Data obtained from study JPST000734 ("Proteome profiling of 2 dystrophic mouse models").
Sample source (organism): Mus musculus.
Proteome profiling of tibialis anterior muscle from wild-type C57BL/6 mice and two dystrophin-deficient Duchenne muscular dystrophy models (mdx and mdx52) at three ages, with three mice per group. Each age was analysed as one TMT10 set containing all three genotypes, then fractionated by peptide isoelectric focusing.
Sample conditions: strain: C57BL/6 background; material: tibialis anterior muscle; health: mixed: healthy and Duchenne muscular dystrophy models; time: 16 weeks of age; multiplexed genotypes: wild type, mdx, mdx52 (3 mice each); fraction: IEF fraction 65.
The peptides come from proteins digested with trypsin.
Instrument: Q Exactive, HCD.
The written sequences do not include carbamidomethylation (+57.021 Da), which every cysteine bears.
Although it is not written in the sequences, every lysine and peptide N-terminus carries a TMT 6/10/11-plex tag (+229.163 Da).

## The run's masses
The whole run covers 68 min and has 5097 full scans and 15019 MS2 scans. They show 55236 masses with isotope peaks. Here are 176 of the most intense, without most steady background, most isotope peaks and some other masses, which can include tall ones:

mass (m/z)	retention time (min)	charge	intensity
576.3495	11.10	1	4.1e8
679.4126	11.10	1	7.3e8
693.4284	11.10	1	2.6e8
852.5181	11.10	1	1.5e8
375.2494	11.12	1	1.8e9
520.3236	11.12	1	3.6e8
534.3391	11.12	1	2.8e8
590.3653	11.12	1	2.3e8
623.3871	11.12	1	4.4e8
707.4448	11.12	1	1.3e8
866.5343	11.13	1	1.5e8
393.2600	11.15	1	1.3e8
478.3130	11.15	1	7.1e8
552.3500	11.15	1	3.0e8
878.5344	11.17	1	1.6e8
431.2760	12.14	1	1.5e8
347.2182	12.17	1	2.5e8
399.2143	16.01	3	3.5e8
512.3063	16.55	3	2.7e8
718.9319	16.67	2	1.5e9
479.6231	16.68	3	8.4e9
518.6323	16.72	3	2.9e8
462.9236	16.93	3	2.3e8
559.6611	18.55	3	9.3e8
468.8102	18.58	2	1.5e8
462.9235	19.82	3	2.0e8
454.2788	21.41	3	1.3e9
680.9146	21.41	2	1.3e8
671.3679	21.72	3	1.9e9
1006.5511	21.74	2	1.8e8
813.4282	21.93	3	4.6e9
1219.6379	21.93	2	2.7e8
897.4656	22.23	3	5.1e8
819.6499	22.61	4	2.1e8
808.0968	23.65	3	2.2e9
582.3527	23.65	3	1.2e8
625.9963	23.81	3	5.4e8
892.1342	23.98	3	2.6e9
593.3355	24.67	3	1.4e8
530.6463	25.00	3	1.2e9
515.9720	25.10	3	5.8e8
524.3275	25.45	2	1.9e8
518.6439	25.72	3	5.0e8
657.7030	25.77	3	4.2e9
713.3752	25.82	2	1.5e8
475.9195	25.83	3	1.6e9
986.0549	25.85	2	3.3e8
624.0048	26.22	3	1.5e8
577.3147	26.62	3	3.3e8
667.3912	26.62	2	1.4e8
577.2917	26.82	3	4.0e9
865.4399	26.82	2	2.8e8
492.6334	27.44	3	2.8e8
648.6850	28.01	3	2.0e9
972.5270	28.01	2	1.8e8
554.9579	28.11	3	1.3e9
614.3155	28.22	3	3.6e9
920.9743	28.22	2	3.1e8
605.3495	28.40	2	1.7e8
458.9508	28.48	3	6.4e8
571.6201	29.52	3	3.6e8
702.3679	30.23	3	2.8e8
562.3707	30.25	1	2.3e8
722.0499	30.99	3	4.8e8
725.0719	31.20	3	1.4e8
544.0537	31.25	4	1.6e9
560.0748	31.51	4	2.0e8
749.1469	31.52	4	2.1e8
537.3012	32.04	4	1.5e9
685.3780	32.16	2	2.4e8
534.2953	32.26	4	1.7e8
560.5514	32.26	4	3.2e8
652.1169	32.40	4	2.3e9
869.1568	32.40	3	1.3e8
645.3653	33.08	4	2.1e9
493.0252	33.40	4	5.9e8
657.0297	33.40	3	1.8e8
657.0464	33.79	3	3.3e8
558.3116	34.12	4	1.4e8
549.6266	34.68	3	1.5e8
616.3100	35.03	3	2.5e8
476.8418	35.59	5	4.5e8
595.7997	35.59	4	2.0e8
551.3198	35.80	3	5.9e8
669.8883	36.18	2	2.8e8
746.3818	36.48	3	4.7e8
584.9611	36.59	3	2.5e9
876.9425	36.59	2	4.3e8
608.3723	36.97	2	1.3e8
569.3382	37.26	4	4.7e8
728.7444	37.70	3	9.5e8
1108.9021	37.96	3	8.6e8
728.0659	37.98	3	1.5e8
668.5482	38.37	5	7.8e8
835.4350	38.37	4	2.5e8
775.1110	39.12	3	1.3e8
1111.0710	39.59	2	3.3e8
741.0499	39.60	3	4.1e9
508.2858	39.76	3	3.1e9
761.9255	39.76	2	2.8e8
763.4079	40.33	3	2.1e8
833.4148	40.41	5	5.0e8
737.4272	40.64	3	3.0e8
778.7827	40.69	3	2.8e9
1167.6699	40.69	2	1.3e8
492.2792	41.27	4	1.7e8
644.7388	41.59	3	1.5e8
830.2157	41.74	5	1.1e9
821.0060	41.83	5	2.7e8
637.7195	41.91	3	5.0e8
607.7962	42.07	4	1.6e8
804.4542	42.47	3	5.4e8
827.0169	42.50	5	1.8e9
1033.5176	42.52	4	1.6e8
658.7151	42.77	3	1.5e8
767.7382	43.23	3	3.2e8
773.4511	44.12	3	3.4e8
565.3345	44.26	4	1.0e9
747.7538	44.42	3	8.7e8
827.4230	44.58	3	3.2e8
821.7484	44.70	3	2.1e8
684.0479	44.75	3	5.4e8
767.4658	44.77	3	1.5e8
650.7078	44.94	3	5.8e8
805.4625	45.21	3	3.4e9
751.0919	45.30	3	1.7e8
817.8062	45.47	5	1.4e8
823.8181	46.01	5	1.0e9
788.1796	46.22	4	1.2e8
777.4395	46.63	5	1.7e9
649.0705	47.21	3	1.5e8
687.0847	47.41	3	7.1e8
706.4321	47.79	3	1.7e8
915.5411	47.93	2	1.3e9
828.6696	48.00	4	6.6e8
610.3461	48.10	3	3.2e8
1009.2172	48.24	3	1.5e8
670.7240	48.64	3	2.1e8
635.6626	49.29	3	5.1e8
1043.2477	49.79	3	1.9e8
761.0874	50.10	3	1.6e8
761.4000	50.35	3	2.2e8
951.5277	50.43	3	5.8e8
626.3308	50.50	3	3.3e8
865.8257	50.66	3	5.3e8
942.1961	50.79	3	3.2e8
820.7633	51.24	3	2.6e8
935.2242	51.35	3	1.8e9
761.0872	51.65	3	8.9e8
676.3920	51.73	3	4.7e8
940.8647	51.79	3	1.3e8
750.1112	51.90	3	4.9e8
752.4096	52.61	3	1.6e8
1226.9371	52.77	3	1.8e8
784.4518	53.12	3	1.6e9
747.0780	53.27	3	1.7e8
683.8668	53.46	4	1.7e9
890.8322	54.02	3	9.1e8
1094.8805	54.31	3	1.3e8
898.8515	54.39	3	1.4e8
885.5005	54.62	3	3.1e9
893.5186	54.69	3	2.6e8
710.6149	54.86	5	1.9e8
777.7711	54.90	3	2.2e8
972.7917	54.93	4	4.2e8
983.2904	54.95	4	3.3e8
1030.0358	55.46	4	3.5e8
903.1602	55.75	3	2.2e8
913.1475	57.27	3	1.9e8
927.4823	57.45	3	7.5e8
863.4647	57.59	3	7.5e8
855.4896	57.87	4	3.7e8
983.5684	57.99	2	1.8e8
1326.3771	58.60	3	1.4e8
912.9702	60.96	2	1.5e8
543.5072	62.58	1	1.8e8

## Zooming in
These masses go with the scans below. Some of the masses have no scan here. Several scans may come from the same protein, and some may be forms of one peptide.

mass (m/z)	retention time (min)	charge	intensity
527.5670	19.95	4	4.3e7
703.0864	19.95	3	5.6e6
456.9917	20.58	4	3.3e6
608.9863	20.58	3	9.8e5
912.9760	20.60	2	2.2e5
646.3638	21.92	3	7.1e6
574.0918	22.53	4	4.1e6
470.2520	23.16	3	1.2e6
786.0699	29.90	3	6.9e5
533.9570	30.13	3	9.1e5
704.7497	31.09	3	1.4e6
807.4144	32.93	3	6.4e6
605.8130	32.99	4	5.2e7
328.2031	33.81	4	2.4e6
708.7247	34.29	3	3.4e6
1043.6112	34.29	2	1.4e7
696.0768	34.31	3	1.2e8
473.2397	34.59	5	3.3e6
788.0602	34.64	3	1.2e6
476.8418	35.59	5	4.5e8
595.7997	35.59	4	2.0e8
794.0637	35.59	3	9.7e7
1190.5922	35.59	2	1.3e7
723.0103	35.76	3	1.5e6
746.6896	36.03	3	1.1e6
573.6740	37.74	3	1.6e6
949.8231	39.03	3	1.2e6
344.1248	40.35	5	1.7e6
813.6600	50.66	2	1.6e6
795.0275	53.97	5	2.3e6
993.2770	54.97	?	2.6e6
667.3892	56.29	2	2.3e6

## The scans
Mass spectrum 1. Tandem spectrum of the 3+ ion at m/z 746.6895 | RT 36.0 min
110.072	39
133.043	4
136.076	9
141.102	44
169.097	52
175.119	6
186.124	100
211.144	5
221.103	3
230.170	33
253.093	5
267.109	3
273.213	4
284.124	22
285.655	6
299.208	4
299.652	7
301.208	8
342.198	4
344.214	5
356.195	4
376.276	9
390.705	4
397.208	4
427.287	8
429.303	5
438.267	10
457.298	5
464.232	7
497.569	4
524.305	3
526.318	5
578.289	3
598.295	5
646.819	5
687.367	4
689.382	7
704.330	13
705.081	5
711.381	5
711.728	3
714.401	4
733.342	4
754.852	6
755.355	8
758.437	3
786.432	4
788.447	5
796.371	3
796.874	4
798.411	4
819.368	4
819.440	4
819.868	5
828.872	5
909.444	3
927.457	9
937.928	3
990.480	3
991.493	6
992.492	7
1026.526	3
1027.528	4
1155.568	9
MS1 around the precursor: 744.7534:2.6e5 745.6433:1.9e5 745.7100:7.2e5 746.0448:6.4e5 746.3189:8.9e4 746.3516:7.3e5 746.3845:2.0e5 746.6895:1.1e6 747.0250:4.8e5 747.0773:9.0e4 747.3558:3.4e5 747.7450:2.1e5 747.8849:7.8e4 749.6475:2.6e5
Ranking:
1. AHCLSEVEHDTM[+15.9949]PADLPA	fair, 80%
2. AHCLSEVEHDTMP[+15.9949]ADLPA	speculative, 10%
Positional isomers that this scan does not fully resolve.
From: Albumin (Alb, P07724)
Ion assignments under the best match: 301.208: b1, 438.267: b2, 598.295: b3, 299.652: b3^2, 711.381: b4, 356.195: b4^2, 798.411: b5, 927.457: b6, 464.232: b6^2, 1026.526: b7, 1155.568: b8, 578.289: b8^2, 646.819: b9^2, 704.330: b10^2, 754.852: b11^2, 169.097: y2-H2O, 397.208: y4-H2O, 390.705: b5-H2O^2, 909.444: b6-H2O, 819.368: b12-H2O^2, 273.213: a1, 284.124: int PAD, 110.072: imm. H, 133.043: imm. C(cam), 230.170: whole tag, 755.355: b11^2 13C, 819.868: b12-H2O^2 13C, 1027.528: b7 13C

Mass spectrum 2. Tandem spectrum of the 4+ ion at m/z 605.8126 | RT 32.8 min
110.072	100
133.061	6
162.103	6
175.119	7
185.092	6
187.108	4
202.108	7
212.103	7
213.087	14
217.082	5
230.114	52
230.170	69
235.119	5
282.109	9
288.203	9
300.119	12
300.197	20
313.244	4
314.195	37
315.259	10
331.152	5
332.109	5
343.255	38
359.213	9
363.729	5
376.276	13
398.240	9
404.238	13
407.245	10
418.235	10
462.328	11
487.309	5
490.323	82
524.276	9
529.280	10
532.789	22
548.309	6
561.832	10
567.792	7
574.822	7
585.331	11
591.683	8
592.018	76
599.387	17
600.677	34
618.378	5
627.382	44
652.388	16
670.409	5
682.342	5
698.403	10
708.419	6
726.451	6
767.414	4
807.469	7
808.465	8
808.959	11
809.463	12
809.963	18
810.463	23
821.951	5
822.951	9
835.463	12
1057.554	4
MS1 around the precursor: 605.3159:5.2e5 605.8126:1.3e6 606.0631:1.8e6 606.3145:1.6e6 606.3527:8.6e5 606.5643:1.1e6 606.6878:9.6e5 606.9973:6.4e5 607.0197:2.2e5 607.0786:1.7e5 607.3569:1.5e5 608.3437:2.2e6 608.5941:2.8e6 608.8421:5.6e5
Ranking:
1. LFHVSEDPSDPNEKHPN	firm, 99%
From: Glycogen debranching enzyme (Agl, F8VPN4)
Ion assignments: 133.061: y1, 230.114: y2, 532.789: y7^2, 682.342: y10^2, 343.255: b1, 490.323: b2, 627.382: b3, 314.195: b3^2, 726.451: b4, 363.729: b4^2, 407.245: b5^2, 1057.554: b7, 529.280: b7^2, 212.103: y2-H2O, 213.087: y2-NH3, 835.463: y5-H2O, 418.235: y5-H2O^2, 524.276: y7-NH3^2, 398.240: b5-H2O^2, 315.259: a1, 462.328: a2, 599.387: a3, 185.092: int PS, 187.108: int VS, 217.082: int SE, 235.119: int HP, 282.109: int DPS-H2O, 300.119: int DPS, 332.109: int SED, 487.309: int EK, 698.403: int PNEK, 110.072: imm. H, 230.170: whole tag

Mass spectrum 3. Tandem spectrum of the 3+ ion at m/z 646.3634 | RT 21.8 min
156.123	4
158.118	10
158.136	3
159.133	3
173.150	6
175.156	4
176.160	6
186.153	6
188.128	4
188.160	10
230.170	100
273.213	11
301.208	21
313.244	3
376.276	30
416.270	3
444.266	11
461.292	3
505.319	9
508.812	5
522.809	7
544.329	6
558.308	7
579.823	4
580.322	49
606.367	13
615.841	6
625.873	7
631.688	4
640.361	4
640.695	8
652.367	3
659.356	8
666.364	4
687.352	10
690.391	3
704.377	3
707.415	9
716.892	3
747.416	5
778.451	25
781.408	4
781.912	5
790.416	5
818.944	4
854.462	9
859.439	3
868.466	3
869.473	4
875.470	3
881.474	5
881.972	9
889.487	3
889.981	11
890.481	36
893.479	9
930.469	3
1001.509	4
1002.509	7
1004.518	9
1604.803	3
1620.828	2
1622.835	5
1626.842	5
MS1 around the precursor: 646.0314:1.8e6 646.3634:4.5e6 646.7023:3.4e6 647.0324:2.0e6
Ranking:
1. AE[+14.0157]NEKDATTEK	good, 90%
From: Ryanodine receptor 1 (Ryr1, E9PZQ0)
Ion assignments: 376.276: y1, 505.319: y2, 606.367: y3, 707.415: y4, 778.451: y5, 893.479: y6, 625.873: y7^2, 690.391: y8^2, 747.416: y9^2, 818.944: y10^2, 301.208: b1, 444.266: b2, 558.308: b3, 687.352: b4, 522.809: b5^2, 580.322: b6^2, 615.841: b7^2, 666.364: b8^2, 716.892: b9^2, 781.408: b10^2, 875.470: y6-H2O, 273.213: a1, 416.270: a2, 659.356: a4, 640.361: precursor-H2O^3, 640.695: precursor-NH3^3, 544.329: int KDA, 230.170: whole tag, 781.912: b10^2 13C

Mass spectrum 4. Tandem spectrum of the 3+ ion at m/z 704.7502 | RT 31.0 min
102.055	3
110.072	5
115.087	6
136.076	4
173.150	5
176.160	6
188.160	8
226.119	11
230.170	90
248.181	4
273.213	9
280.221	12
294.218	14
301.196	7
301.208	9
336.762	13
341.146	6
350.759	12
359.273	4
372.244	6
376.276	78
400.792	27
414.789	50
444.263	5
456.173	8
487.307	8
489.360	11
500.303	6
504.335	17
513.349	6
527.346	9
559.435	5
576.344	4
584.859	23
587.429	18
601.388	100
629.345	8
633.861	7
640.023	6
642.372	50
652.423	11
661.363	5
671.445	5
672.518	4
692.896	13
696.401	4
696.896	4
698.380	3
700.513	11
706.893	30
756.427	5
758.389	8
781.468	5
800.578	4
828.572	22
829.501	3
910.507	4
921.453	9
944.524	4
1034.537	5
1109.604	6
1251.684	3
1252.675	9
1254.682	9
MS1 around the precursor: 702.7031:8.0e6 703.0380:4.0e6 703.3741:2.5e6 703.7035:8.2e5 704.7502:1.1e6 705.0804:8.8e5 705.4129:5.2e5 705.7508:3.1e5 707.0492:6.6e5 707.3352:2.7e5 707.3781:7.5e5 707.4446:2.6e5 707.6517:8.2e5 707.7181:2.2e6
Ranking:
1. KLQPQDDEVPQK	firm, 99%
From: mRNA cap guanine-N(7) methyltransferase (Rnmt, Q9D0L8)
Ion assignments: 376.276: y1, 504.335: y2, 601.388: y3, 301.196: y3^2, 829.501: y5, 944.524: y6, 587.429: b1, 294.218: b1^2, 700.513: b2, 350.759: b2^2, 828.572: b3, 414.789: b3^2, 527.346: b5^2, 584.859: b6^2, 642.372: b7^2, 706.893: b8^2, 756.427: b9^2, 487.307: y2-NH3, 576.344: b6-NH3^2, 633.861: b7-NH3^2, 698.380: b8-NH3^2, 559.435: a1, 672.518: a2, 800.578: a3, 226.119: int QP, 341.146: int PQD, 456.173: int PQDD, 102.055: imm. E, 230.170: whole tag

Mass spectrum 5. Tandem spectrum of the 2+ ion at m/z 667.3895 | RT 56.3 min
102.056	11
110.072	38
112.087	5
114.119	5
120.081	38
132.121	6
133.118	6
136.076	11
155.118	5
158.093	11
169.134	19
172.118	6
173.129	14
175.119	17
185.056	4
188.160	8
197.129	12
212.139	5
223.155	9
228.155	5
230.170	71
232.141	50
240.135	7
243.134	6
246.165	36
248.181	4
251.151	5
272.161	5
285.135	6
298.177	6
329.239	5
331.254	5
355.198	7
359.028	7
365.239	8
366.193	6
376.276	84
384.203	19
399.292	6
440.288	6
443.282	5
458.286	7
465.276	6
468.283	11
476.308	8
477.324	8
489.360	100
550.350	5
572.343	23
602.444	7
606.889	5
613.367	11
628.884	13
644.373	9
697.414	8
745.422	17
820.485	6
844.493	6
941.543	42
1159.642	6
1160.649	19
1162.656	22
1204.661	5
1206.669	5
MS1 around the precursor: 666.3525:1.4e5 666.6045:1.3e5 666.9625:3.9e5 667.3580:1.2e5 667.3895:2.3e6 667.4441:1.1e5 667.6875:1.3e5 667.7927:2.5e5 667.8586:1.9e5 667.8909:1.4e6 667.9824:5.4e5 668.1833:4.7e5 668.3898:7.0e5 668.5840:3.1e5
Ranking: no confident match

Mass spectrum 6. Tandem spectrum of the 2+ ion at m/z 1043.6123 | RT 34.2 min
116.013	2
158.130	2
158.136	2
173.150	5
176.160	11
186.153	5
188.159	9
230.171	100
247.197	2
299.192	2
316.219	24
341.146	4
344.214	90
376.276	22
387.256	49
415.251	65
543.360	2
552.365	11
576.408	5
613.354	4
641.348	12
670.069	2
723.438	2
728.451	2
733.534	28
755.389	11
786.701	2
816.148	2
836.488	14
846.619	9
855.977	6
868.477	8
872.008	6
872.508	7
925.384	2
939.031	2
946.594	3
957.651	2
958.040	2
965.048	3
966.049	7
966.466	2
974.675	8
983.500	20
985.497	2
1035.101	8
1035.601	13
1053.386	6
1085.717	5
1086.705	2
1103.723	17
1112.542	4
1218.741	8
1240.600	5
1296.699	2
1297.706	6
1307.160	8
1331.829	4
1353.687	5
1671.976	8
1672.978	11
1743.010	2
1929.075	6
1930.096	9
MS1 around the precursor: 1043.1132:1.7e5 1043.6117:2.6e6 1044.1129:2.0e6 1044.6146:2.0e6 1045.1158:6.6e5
Ranking:
1. NAPENLDEQIKK	firm, 99%
From: Complex I assembly factor ACAD9, mitochondrial (Acad9, Q8JZN5)
Ion assignments: 376.276: y1, 733.534: y2, 846.619: y3, 974.675: y4, 1103.723: y5, 1218.741: y6, 1331.829: y7, 723.438: y8^2, 1671.976: y10, 836.488: y10^2, 1743.010: y11, 872.008: y11^2, 344.214: b1, 415.251: b2, 641.348: b4, 755.389: b5, 868.477: b6, 983.500: b7, 1112.542: b8, 1240.600: b9, 1353.687: b10, 855.977: b11^2, 957.651: y4-NH3, 1085.717: y5-H2O, 966.466: b7-NH3, 316.219: a1, 387.256: a2, 613.354: a4, 1035.101: precursor-NH3^2, 341.146: int PEN, 728.451: int EQIK, 230.171: whole tag, 872.508: y11^2 13C, 1035.601: precursor-NH3^2 13C, 1672.978: y10 13C

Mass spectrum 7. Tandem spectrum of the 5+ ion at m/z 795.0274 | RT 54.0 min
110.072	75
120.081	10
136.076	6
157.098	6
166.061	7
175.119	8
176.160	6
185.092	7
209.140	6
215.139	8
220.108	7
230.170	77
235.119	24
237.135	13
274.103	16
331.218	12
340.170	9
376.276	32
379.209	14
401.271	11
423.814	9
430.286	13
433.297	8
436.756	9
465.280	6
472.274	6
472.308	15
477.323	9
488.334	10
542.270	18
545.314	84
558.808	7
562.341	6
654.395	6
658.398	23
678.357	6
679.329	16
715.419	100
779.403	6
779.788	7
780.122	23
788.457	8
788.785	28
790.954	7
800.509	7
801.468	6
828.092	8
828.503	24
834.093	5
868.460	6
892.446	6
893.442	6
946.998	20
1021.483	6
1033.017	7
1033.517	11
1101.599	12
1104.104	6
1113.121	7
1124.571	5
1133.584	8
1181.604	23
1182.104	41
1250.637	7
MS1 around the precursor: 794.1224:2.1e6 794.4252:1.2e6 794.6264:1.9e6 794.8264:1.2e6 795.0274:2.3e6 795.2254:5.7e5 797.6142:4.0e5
Ranking:
1. TVDLGLTGDLGVVHPSLGDSANKLEENVHYFGR with an M+3 precursor	firm, 99%
From: Complex I assembly factor ACAD9, mitochondrial (Acad9, Q8JZN5)
Ion assignments: 175.119: y1, 379.209: y3, 542.270: y4, 679.329: y5, 340.170: y5^2, 892.446: y7, 1021.483: y8, 946.998: y14^2, 1033.017: y16^2, 1181.604: y19^2, 331.218: b1, 430.286: b2, 545.314: b3, 658.398: b4, 715.419: b5, 828.503: b6, 1101.599: b9, 1124.571: y18-NH3^2, 800.509: a6, 157.098: int GV, 185.092: int PS, 209.140: int VH-CO, 215.139: int LT, 235.119: int HP, 237.135: int VH, 274.103: int TGD, 472.308: int NK, 110.072: imm. H, 120.081: imm. F, 136.076: imm. Y, 230.170: whole tag, 893.442: y7 13C, 1033.517: y16^2 13C, 1182.104: y19^2 13C

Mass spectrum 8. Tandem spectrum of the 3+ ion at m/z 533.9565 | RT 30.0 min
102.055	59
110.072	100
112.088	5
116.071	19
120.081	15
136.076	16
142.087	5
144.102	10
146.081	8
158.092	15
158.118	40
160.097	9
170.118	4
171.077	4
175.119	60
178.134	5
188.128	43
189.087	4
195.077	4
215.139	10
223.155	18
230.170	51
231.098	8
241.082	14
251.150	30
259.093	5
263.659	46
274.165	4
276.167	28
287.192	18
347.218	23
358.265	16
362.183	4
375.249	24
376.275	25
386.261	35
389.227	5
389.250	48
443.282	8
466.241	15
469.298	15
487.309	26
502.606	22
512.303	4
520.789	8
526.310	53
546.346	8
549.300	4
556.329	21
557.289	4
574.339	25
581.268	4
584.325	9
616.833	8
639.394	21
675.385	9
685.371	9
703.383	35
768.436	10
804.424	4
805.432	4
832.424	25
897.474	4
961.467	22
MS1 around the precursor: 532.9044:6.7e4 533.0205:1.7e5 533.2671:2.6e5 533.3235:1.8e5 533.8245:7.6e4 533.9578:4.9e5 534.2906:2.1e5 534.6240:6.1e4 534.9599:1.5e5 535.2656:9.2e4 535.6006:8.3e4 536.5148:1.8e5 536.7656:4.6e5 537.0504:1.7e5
Ranking:
1. GVTSEEELHLTR	firm, 99%
From: Ryanodine receptor 1 (Ryr1, E9PZQ0)
Ion assignments: 175.119: y1, 276.167: y2, 389.250: y3, 526.310: y4, 263.659: y4^2, 639.394: y5, 768.436: y6, 897.474: y7, 287.192: b1, 386.261: b2, 487.309: b3, 574.339: b4, 703.383: b5, 832.424: b6, 961.467: b7, 158.092: y1-NH3, 469.298: b3-H2O, 556.329: b4-H2O, 685.371: b5-H2O, 358.265: a2, 546.346: a4, 675.385: a5, 171.077: int TS-H2O, 189.087: int TS, 215.139: int LT, 223.155: int LH-CO, 231.098: int EE-CO, 241.082: int EE-H2O, 251.150: int LH, 259.093: int EE, 102.055: imm. E, 110.072: imm. H, 112.088: imm. R-NH3, 230.170: whole tag

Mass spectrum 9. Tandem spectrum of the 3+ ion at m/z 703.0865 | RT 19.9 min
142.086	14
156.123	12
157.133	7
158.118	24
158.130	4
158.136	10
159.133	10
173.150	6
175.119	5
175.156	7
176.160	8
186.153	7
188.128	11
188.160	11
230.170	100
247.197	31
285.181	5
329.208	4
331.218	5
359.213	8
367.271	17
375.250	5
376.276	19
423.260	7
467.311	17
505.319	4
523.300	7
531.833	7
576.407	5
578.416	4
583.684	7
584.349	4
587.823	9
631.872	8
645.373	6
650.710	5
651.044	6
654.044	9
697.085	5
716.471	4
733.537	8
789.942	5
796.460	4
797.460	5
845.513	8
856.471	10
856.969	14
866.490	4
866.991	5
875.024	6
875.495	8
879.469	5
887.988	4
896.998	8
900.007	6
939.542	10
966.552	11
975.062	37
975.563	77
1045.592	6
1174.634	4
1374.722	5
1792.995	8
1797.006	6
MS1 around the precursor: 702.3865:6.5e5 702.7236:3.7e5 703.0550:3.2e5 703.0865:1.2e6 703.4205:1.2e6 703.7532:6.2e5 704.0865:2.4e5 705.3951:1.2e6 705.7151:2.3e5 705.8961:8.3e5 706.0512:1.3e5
Ranking:
1. EKEAEEAEKK	firm, 99%
From: RWD domain-containing protein 1 (Rwdd1, Q9CQK7)
Ion assignments: 376.276: y1, 733.537: y2, 367.271: y2^2, 467.311: y4^2, 531.833: y5^2, 631.872: y7^2, 875.024: y9^2, 583.684: y9^3, 359.213: b1, 716.471: b2, 845.513: b3, 423.260: b3^2, 1045.592: b5, 523.300: b5^2, 1174.634: b6, 587.823: b6^2, 1374.722: b8, 866.490: b9^2, 331.218: a1, 697.085: precursor-H2O^3, 230.170: whole tag, 866.991: b9^2 13C

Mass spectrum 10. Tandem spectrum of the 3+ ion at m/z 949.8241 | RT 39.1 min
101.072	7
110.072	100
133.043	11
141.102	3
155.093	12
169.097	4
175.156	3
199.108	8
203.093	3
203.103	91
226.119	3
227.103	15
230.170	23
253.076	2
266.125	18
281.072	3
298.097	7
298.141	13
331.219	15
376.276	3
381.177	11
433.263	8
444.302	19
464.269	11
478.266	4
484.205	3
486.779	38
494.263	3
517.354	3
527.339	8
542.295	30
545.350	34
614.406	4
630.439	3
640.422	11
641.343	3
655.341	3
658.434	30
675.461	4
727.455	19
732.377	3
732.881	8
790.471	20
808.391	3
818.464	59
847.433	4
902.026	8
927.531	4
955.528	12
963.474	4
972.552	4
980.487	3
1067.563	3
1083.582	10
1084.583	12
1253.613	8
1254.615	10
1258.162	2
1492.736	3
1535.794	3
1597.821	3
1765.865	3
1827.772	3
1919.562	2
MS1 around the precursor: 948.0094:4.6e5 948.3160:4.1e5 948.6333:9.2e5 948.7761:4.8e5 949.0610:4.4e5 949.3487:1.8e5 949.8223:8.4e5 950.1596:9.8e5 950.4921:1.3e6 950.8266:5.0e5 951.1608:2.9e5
Ranking:
1. TLTLCHQPEATLPARPQEEATAPS	good, 90%
From: E3 ubiquitin-protein ligase TRIM65 (Trim65, Q8BFW4)
Ion assignments: 203.103: y2, 1253.613: y12, 331.219: b1, 444.302: b2, 545.350: b3, 658.434: b4, 818.464: b5, 955.528: b6, 478.266: b6^2, 1083.582: b7, 542.295: b7^2, 655.341: b9^2, 527.339: b3-H2O, 640.422: b4-H2O, 732.377: b11-H2O^2, 517.354: a3, 630.439: a4, 790.471: a5, 927.531: a6, 141.102: int PA-CO, 169.097: int PA, 199.108: int PE-CO, 226.119: int QP, 227.103: int PE, 266.125: int HQ, 298.097: int CH, 298.141: int PEA, 484.205: int PQEE, 101.072: imm. Q, 110.072: imm. H, 133.043: imm. C(cam), 230.170: whole tag, 1084.583: b7 13C, 1254.615: y12 13C

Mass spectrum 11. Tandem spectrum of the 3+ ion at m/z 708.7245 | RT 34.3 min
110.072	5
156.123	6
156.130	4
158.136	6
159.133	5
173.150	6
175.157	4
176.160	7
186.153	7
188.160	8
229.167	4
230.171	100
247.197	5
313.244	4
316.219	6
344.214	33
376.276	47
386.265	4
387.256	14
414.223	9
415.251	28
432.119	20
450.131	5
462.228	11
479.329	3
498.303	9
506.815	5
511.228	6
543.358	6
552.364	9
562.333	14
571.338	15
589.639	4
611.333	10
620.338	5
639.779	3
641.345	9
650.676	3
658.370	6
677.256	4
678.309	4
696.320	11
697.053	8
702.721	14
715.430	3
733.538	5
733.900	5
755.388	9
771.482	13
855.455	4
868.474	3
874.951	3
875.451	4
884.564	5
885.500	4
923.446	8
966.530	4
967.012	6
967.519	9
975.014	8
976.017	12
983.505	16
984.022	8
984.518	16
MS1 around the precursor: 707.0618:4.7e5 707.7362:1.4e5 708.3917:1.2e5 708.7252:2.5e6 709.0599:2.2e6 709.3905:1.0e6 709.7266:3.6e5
Ranking: none found

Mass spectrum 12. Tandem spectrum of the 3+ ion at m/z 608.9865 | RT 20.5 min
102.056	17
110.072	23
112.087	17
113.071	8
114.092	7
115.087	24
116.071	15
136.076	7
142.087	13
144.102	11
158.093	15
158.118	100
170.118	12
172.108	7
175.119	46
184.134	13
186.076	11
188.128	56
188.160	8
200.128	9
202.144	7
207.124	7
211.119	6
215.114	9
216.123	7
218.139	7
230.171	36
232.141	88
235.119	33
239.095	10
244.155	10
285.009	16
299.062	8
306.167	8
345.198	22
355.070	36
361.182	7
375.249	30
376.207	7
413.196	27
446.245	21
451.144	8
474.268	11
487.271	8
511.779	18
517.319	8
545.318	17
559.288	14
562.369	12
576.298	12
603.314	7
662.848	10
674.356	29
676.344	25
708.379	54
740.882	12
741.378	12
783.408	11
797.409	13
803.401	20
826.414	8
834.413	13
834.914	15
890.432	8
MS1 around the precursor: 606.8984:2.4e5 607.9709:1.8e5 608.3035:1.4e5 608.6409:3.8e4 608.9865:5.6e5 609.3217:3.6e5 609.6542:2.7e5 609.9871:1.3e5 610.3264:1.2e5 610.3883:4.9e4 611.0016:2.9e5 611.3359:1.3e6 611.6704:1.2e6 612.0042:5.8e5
Ranking:
1. DTVEESARPHLEGR	firm, 99%
From: NADH:ubiquinone oxidoreductase core subunit V3 (Ndufv3, Q3U422)
Ion assignments: 175.119: y1, 232.141: y2, 361.182: y3, 474.268: y4, 306.167: y5^2, 708.379: y6, 511.779: y9^2, 576.298: y10^2, 740.882: y13^2, 345.198: b1, 446.245: b2, 545.318: b3, 674.356: b4, 803.401: b5, 890.432: b6, 559.288: b8^2, 676.344: b10^2, 797.409: b12^2, 158.093: y1-NH3, 215.114: y2-NH3, 517.319: a3, 603.314: precursor-NH3^3, 207.124: int PH-CO, 235.119: int PH, 102.056: imm. E, 110.072: imm. H, 112.087: imm. R-NH3, 230.171: whole tag, 741.378: y13^2 13C

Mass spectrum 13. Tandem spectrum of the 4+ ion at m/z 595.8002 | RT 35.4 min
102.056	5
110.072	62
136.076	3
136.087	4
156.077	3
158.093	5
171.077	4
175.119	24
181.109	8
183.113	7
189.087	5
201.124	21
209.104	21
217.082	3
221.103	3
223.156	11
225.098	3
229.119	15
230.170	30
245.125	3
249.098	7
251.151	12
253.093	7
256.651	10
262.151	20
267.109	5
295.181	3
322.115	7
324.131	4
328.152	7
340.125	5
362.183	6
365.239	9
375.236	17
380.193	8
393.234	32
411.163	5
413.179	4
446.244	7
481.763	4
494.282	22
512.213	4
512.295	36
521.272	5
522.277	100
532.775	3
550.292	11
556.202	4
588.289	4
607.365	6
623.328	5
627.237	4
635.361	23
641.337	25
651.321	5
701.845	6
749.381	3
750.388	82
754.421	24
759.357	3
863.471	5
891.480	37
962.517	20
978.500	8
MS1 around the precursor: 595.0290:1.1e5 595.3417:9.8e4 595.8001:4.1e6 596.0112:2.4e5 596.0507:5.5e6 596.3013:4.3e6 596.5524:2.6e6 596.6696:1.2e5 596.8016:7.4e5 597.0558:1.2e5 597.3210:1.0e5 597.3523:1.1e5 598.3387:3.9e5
Ranking:
1. YEIDLDTSDHAHLEHISR	firm, 99%
From: ATP-dependent 6-phosphofructokinase, muscle type (Pfkm, P47857)
Ion assignments: 175.119: y1, 262.151: y2, 375.236: y3, 512.295: y4, 256.651: y4^2, 641.337: y5, 754.421: y6, 891.480: y7, 446.244: y7^2, 962.517: y8, 481.763: y8^2, 550.292: y9^2, 651.321: y11^2, 701.845: y12^2, 759.357: y13^2, 393.234: b1, 522.277: b2, 635.361: b3, 750.388: b4, 863.471: b5, 978.500: b6, 158.093: y1-NH3, 245.125: y2-NH3, 623.328: y5-H2O, 365.239: a1, 494.282: a2, 607.365: a3, 171.077: int TS-H2O, 181.109: int HA-CO, 183.113: int IS-H2O, 189.087: int TS, 201.124: int IS, 209.104: int HA, 217.082: int DT, 223.156: int HL-CO, 225.098: int DH-CO, 229.119: int ID, 249.098: int EH-H2O, 251.151: int HL, 253.093: int DH, 267.109: int EH, 322.115: int SDH-H2O, 324.131: int DHA, 340.125: int SDH, 362.183: int HLE-H2O, 380.193: int HLE, 411.163: int SDHA, 102.056: imm. E, 110.072: imm. H, 136.076: imm. Y, 230.170: whole tag

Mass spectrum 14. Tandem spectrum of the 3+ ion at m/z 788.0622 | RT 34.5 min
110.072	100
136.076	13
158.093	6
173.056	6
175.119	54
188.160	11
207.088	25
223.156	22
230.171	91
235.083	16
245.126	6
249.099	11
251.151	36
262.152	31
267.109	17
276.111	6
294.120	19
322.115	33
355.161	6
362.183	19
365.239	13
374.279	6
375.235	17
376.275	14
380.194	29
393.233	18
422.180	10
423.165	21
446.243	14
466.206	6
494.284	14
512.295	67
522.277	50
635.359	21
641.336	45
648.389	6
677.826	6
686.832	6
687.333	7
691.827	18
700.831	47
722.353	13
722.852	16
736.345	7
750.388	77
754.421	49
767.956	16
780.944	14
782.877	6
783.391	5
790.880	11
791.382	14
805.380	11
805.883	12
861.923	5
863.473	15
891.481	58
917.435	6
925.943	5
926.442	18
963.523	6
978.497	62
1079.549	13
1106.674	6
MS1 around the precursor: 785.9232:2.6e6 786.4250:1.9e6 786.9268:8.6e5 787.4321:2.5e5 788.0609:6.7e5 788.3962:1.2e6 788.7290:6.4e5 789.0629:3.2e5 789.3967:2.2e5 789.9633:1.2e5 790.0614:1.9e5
Relative to scan 13, this peptide measures about 18.01 Da lighter. Recurring here: scan 13's y1, y2, y3, y4, y5, y6, y7 and y7^2.
Ranking:
1. YEIDLDTSD[-18.0106]HAHLEHISR	fair, 70%
2. YEIDLDTS[-18.0106]DHAHLEHISR	speculative, 15%
Positional isomers that this scan does not fully resolve.
From: ATP-dependent 6-phosphofructokinase, muscle type (Pfkm, P47857)
Ion assignments under the best match: 175.119: y1, 262.152: y2, 375.235: y3, 512.295: y4, 641.336: y5, 754.421: y6, 891.481: y7, 446.243: y7^2, 393.233: b1, 522.277: b2, 635.359: b3, 750.388: b4, 863.473: b5, 978.497: b6, 1079.549: b7, 700.831: b10^2, 736.345: b11^2, 925.943: b14^2, 158.093: y1-NH3, 245.126: y2-NH3, 691.827: b10-H2O^2, 365.239: a1, 494.284: a2, 207.088: int D[-18.0106]H-CO, 223.156: int HL-CO, 235.083: int D[-18.0106]H, 249.099: int EH-H2O, 251.151: int HL, 267.109: int EH, 322.115: int SD[-18.0106]H, 362.183: int HLE-H2O, 380.194: int HLE, 423.165: int TSD[-18.0106]H, 110.072: imm. H, 136.076: imm. Y, 230.171: whole tag

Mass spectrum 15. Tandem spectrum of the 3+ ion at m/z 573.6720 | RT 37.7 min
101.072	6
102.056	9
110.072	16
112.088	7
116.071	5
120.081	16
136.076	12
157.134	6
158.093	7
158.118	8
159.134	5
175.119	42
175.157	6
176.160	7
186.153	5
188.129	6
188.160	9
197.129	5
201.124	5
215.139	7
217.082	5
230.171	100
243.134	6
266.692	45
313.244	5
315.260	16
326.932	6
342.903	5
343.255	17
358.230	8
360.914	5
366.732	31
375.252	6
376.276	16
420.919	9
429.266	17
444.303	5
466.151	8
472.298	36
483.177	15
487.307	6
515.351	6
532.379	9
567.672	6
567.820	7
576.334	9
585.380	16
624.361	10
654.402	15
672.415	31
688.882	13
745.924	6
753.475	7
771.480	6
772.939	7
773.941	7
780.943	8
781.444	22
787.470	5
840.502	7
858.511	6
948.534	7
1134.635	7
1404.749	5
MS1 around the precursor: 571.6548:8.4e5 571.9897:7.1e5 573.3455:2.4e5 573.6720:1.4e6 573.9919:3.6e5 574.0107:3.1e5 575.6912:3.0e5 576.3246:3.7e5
Ranking:
1. IEISVSEAEKR	firm, 99%
From: Sorting nexin-4 (Snx4, Q91YJ2)
Ion assignments: 175.119: y1, 532.379: y2, 266.692: y2^2, 366.732: y4^2, 948.534: y6, 1134.635: y8, 567.820: y8^2, 624.361: y9^2, 688.882: y10^2, 343.255: b1, 472.298: b2, 585.380: b3, 672.415: b4, 771.480: b5, 858.511: b6, 158.093: y1-NH3, 515.351: y2-NH3, 654.402: b4-H2O, 753.475: b5-H2O, 840.502: b6-H2O, 315.260: a1, 444.303: a2, 567.672: precursor-H2O^3, 201.124: int IS, 215.139: int EI-CO, 217.082: int SE, 243.134: int EI, 487.307: int EK, 102.056: imm. E, 112.088: imm. R-NH3, 230.171: whole tag

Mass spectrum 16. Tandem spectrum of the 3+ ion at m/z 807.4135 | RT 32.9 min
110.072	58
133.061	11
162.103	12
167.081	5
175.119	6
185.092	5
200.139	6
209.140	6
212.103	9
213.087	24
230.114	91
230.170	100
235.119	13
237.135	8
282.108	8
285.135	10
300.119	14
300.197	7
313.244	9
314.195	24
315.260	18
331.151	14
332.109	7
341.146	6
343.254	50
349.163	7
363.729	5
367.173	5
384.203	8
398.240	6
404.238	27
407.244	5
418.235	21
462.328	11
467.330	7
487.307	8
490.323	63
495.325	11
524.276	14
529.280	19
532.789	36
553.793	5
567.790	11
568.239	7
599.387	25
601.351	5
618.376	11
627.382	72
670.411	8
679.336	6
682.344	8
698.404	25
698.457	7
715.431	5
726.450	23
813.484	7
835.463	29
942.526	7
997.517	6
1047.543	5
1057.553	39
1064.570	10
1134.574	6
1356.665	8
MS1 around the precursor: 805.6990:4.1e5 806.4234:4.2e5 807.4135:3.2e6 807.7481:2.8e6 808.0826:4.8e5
Same neutral mass as scan 2, at another charge and at about the same time. The peaks in common include scan 2's b4^2, b5^2, b7, b7^2, y1, y2, y7^2 and y10^2.
Ranking:
1. LFHVSEDPSDPNEKHPN	firm, 99%
From: Glycogen debranching enzyme (Agl, F8VPN4)
Ion assignments: 133.061: y1, 230.114: y2, 367.173: y3, 1064.570: y7, 532.789: y7^2, 682.344: y10^2, 343.254: b1, 490.323: b2, 627.382: b3, 314.195: b3^2, 726.450: b4, 363.729: b4^2, 813.484: b5, 407.244: b5^2, 942.526: b6, 1057.553: b7, 529.280: b7^2, 1356.665: b10, 212.103: y2-H2O, 213.087: y2-NH3, 349.163: y3-H2O, 835.463: y5-H2O, 418.235: y5-H2O^2, 1047.543: y7-NH3, 524.276: y7-NH3^2, 398.240: b5-H2O^2, 315.260: a1, 462.328: a2, 599.387: a3, 698.457: a4, 167.081: int PS-H2O, 185.092: int PS, 209.140: int HV-CO, 235.119: int HP, 237.135: int HV, 282.108: int DPS-H2O, 285.135: int FH, 300.119: int DPS, 332.109: int SED, 341.146: int PNE, 384.203: int FHV, 467.330: int KH-CO, 487.307: int EK, 495.325: int KH, 601.351: int NEK, 698.404: int PNEK, 110.072: imm. H, 230.170: whole tag

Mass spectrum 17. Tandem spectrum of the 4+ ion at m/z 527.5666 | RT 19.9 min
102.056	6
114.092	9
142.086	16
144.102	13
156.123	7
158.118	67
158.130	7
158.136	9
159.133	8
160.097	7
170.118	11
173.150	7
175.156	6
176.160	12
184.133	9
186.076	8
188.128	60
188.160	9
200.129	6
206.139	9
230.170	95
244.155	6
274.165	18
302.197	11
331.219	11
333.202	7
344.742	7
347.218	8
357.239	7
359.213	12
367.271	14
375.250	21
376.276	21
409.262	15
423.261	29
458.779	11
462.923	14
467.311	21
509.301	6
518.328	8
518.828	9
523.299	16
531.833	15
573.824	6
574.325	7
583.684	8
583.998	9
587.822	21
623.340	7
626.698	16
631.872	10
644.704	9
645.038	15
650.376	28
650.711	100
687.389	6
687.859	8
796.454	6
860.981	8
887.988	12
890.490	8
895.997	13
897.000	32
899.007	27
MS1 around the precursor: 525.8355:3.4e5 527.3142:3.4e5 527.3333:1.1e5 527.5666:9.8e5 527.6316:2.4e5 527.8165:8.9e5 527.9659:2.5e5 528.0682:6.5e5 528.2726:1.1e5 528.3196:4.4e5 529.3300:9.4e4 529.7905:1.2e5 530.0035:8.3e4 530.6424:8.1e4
The same neutral mass as scan 9, at another charge and at about the same time. The peaks in common include scan 9's b5^2, b6^2, y1, y2^2, y4^2, y5^2, y7^2 and y9^3.
Ranking:
1. EKEAEEAEKK	firm, 99%
From: RWD domain-containing protein 1 (Rwdd1, Q9CQK7)
Ion assignments: 376.276: y1, 367.271: y2^2, 467.311: y4^2, 531.833: y5^2, 631.872: y7^2, 583.684: y9^3, 359.213: b1, 423.261: b3^2, 458.779: b4^2, 523.299: b5^2, 587.822: b6^2, 623.340: b7^2, 687.859: b8^2, 687.389: y8-H2O^2, 331.219: a1, 102.056: imm. E, 230.170: whole tag

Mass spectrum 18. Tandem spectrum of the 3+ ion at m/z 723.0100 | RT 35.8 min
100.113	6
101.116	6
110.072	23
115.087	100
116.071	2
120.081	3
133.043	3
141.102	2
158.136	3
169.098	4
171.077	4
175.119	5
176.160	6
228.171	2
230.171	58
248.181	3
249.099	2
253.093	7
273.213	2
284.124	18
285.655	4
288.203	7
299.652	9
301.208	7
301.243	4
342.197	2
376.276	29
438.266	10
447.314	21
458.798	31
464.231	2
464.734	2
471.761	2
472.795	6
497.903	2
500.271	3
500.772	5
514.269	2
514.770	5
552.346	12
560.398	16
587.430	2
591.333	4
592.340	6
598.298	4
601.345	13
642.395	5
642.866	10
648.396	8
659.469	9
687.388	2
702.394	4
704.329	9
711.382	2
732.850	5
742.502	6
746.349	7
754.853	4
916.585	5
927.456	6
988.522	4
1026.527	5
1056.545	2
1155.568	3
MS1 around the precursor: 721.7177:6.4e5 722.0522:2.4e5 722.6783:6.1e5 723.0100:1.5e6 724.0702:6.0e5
Ranking:
1. AHCLSEVEHDTM[+15.9949]PADLP	fair, 65%
2. AHCLSEVEHDTMP[+15.9949]ADLP	speculative, 10%
Positional isomers that this scan does not fully resolve.
From: Albumin (Alb, P07724), if the peptide is right
Ion assignments under the best match: 116.071: y1, 301.208: b1, 438.266: b2, 598.298: b3, 299.652: b3^2, 711.382: b4, 927.456: b6, 464.231: b6^2, 1026.527: b7, 1155.568: b8, 704.329: b10^2, 754.853: b11^2, 273.213: a1, 110.072: imm. H, 133.043: imm. C(cam), 230.171: whole tag, 464.734: b6^2 13C

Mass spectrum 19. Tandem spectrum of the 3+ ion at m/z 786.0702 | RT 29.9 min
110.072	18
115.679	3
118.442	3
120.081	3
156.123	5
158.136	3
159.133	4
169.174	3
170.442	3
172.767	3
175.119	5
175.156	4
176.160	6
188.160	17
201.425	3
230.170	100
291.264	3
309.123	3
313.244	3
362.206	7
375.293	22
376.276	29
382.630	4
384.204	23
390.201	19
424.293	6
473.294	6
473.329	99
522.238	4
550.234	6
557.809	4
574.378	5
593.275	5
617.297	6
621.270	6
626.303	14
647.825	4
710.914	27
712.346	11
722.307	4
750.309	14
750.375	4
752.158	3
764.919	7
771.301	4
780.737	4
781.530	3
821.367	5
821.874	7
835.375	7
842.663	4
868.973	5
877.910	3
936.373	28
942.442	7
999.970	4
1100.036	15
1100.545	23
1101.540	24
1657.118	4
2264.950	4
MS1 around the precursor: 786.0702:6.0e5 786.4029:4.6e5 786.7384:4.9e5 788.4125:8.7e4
Ranking:
1. CCAEADKESCLTPK	firm, 99%
From: Albumin (Alb, P07724)
Ion assignments: 376.276: y1, 473.329: y2, 574.378: y3, 710.914: y8^2, 390.201: b1, 550.234: b2, 621.270: b3, 750.309: b4, 936.373: b6, 835.375: b10^2, 942.442: b12^2, 362.206: a1, 522.238: a2, 593.275: a3, 230.170: whole tag

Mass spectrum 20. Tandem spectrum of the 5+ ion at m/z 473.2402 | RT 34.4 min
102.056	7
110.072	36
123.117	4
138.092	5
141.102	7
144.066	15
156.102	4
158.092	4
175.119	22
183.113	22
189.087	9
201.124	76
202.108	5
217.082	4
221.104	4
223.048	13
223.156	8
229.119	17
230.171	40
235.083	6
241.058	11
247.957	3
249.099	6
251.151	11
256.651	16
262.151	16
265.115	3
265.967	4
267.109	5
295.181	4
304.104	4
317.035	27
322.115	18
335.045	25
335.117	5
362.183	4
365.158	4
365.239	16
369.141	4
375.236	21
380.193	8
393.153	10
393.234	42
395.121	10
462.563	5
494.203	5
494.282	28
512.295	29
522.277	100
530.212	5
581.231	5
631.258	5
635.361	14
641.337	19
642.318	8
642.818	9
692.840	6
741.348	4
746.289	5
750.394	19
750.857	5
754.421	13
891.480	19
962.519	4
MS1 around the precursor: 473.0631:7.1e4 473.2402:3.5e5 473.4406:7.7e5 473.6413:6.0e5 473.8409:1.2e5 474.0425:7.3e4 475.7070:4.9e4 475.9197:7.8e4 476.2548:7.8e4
Compared with scan 13, this peptide measures about 18.01 Da lighter. Shared peaks include that scan's y2, y3, y4, y4^2, y5, y6, y7 and y8. Moved by the same mass, divided by the ion's charge: scan 13's y11^2 to 642.318, y12^2 to 692.840.
Ranking:
1. YEIDLDTSD[-18.0106]HAHLEHISR	fair, 70%
2. YEIDLDTS[-18.0106]DHAHLEHISR	speculative, 15%
Positional isomers that this scan does not fully resolve.
From: ATP-dependent 6-phosphofructokinase, muscle type (Pfkm, P47857)
Ion assignments under the best match: 175.119: y1, 262.151: y2, 375.236: y3, 512.295: y4, 256.651: y4^2, 641.337: y5, 754.421: y6, 891.480: y7, 962.519: y8, 642.318: y11^2, 692.840: y12^2, 393.234: b1, 522.277: b2, 635.361: b3, 750.394: b4, 158.092: y1-NH3, 741.348: y13-H2O^2, 365.239: a1, 494.282: a2, 183.113: int IS-H2O, 189.087: int TS, 201.124: int IS, 217.082: int DT, 223.156: int HL-CO, 229.119: int ID, 235.083: int D[-18.0106]H, 249.099: int EH-H2O, 251.151: int HL, 267.109: int EH, 304.104: int SD[-18.0106]H-H2O, 322.115: int SD[-18.0106]H, 362.183: int HLE-H2O, 380.193: int HLE, 393.153: int SD[-18.0106]HA, 102.056: imm. E, 110.072: imm. H, 230.171: whole tag, 642.818: y11^2 13C

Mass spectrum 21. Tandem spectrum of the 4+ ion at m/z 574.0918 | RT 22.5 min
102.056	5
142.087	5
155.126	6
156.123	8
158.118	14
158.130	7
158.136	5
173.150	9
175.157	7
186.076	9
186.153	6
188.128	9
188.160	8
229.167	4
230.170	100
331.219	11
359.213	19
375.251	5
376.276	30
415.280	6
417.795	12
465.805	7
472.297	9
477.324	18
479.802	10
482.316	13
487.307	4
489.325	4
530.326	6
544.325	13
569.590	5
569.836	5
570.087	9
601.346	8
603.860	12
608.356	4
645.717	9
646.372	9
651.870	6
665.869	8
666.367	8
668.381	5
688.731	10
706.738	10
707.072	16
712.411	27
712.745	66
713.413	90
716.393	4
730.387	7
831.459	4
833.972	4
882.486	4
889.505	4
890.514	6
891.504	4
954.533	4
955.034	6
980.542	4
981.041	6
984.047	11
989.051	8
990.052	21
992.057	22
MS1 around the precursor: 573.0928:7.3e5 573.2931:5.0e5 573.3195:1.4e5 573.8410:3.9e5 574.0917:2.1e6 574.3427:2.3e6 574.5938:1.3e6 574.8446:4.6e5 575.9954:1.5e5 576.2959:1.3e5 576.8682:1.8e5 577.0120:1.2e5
Ranking:
1. ELKEENEEKTK	firm, 99%
From: Rho-associated protein kinase 2 (Rock2, P70336)
Ion assignments: 376.276: y1, 477.324: y2, 417.795: y3^2, 482.316: y4^2, 603.860: y6^2, 668.381: y7^2, 645.717: y10^3, 359.213: b1, 472.297: b2, 415.280: b3^2, 479.802: b4^2, 544.325: b5^2, 601.346: b6^2, 665.869: b7^2, 730.387: b8^2, 331.219: a1, 569.590: precursor-H2O^4, 569.836: precursor-NH3^4, 102.056: imm. E, 230.170: whole tag, 570.087: precursor-NH3^4 13C, 666.367: b7^2 13C

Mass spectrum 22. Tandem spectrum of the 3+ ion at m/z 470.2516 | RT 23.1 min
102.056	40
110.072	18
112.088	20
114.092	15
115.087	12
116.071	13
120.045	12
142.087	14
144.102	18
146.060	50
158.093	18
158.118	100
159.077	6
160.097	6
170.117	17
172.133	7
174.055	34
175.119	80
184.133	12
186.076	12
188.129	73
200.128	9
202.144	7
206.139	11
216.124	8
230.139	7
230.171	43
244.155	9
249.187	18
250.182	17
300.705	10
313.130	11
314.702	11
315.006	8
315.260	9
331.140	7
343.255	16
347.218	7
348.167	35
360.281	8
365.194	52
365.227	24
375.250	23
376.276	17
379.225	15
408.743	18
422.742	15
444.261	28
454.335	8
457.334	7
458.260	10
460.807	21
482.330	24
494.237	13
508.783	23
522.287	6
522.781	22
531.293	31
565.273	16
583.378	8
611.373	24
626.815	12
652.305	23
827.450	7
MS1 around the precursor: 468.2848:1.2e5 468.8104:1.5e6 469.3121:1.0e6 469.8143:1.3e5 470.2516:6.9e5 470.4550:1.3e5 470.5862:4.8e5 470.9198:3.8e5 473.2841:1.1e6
Ranking:
1. LREESAEW[+3.9949]R	good, 90%
From: Cytospin-A (Specc1l, Q2KN98)
Ion assignments: 175.119: y1, 365.194: y2, 494.237: y3, 565.273: y4, 652.305: y5, 343.255: b1, 250.182: b2^2, 314.702: b3^2, 379.225: b4^2, 422.742: b5^2, 458.260: b6^2, 522.781: b7^2, 158.093: y1-NH3, 348.167: y2-NH3, 482.330: b2-NH3, 611.373: b3-NH3, 827.450: b5-NH3, 315.260: a1, 102.056: imm. E, 112.088: imm. R-NH3, 230.171: whole tag

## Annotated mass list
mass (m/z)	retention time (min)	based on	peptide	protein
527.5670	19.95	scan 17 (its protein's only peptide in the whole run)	EKEAEEAEKK	Rwdd1 (rests on one peptide)
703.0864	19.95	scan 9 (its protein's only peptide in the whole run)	EKEAEEAEKK	Rwdd1 (rests on one peptide)
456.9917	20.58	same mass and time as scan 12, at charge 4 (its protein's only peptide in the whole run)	DTVEESARPHLEGR	Ndufv3 (rests on one peptide)
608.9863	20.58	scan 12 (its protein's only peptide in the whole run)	DTVEESARPHLEGR	Ndufv3 (rests on one peptide)
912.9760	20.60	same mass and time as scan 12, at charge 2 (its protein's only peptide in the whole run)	DTVEESARPHLEGR	Ndufv3 (rests on one peptide)
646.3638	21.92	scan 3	AE[+14.0157]NEKDATTEK	Ryr1
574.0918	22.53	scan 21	ELKEENEEKTK	Rock2
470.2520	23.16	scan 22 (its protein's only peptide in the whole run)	LREESAEW[+3.9949]R	Specc1l (rests on one peptide)
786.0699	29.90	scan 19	CCAEADKESCLTPK	Alb
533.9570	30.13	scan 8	GVTSEEELHLTR	Ryr1
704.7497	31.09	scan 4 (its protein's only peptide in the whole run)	KLQPQDDEVPQK	Rnmt (rests on one peptide)
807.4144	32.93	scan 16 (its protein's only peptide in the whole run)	LFHVSEDPSDPNEKHPN	Agl (rests on one peptide)
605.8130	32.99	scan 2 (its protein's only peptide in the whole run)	LFHVSEDPSDPNEKHPN	Agl (rests on one peptide)
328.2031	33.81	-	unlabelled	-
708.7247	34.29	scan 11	unlabelled	-
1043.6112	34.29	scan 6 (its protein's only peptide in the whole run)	NAPENLDEQIKK	Acad9 (rests on one peptide)
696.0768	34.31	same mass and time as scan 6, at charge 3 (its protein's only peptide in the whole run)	NAPENLDEQIKK	Acad9 (rests on one peptide)
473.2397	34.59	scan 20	YEIDLDTSD[-18.0106]HAHLEHISR (site uncertain)	Pfkm
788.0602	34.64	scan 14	YEIDLDTSD[-18.0106]HAHLEHISR (site uncertain)	Pfkm
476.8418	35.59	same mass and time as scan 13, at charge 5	YEIDLDTSDHAHLEHISR	Pfkm
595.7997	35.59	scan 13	YEIDLDTSDHAHLEHISR	Pfkm
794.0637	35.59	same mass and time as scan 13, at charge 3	YEIDLDTSDHAHLEHISR	Pfkm
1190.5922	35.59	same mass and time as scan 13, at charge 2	YEIDLDTSDHAHLEHISR	Pfkm
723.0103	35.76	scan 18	AHCLSEVEHDTM[+15.9949]PADLP (uncertain)	Alb, if the peptide is right
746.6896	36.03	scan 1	AHCLSEVEHDTM[+15.9949]PADLPA (site uncertain)	Alb
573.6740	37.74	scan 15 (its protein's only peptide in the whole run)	IEISVSEAEKR	Snx4 (rests on one peptide)
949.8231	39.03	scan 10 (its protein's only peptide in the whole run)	TLTLCHQPEATLPARPQEEATAPS	Trim65 (rests on one peptide)
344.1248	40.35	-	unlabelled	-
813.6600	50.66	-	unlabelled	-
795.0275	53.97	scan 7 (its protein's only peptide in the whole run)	TVDLGLTGDLGVVHPSLGDSANKLEENVHYFGR with an M+3 precursor	Acad9 (rests on one peptide)
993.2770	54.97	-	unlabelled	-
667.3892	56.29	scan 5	unlabelled	-

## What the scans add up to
- Scans 1 and 19: 2 peptides of Albumin (Alb, P07724). These scans cover residues 192-205 and 311-328 of its 608 residues. Scan 18 may belong here too.
- Scans 3 and 8: 2 peptides of Ryanodine receptor 1 (Ryr1, E9PZQ0). These scans cover residues 1374-1384 and 2666-2677 of its 5035 residues.
- Scans 6 and 7: 2 peptides of Complex I assembly factor ACAD9, mitochondrial (Acad9, Q8JZN5). These scans cover residues 482-514 and 593-604 of its 625 residues.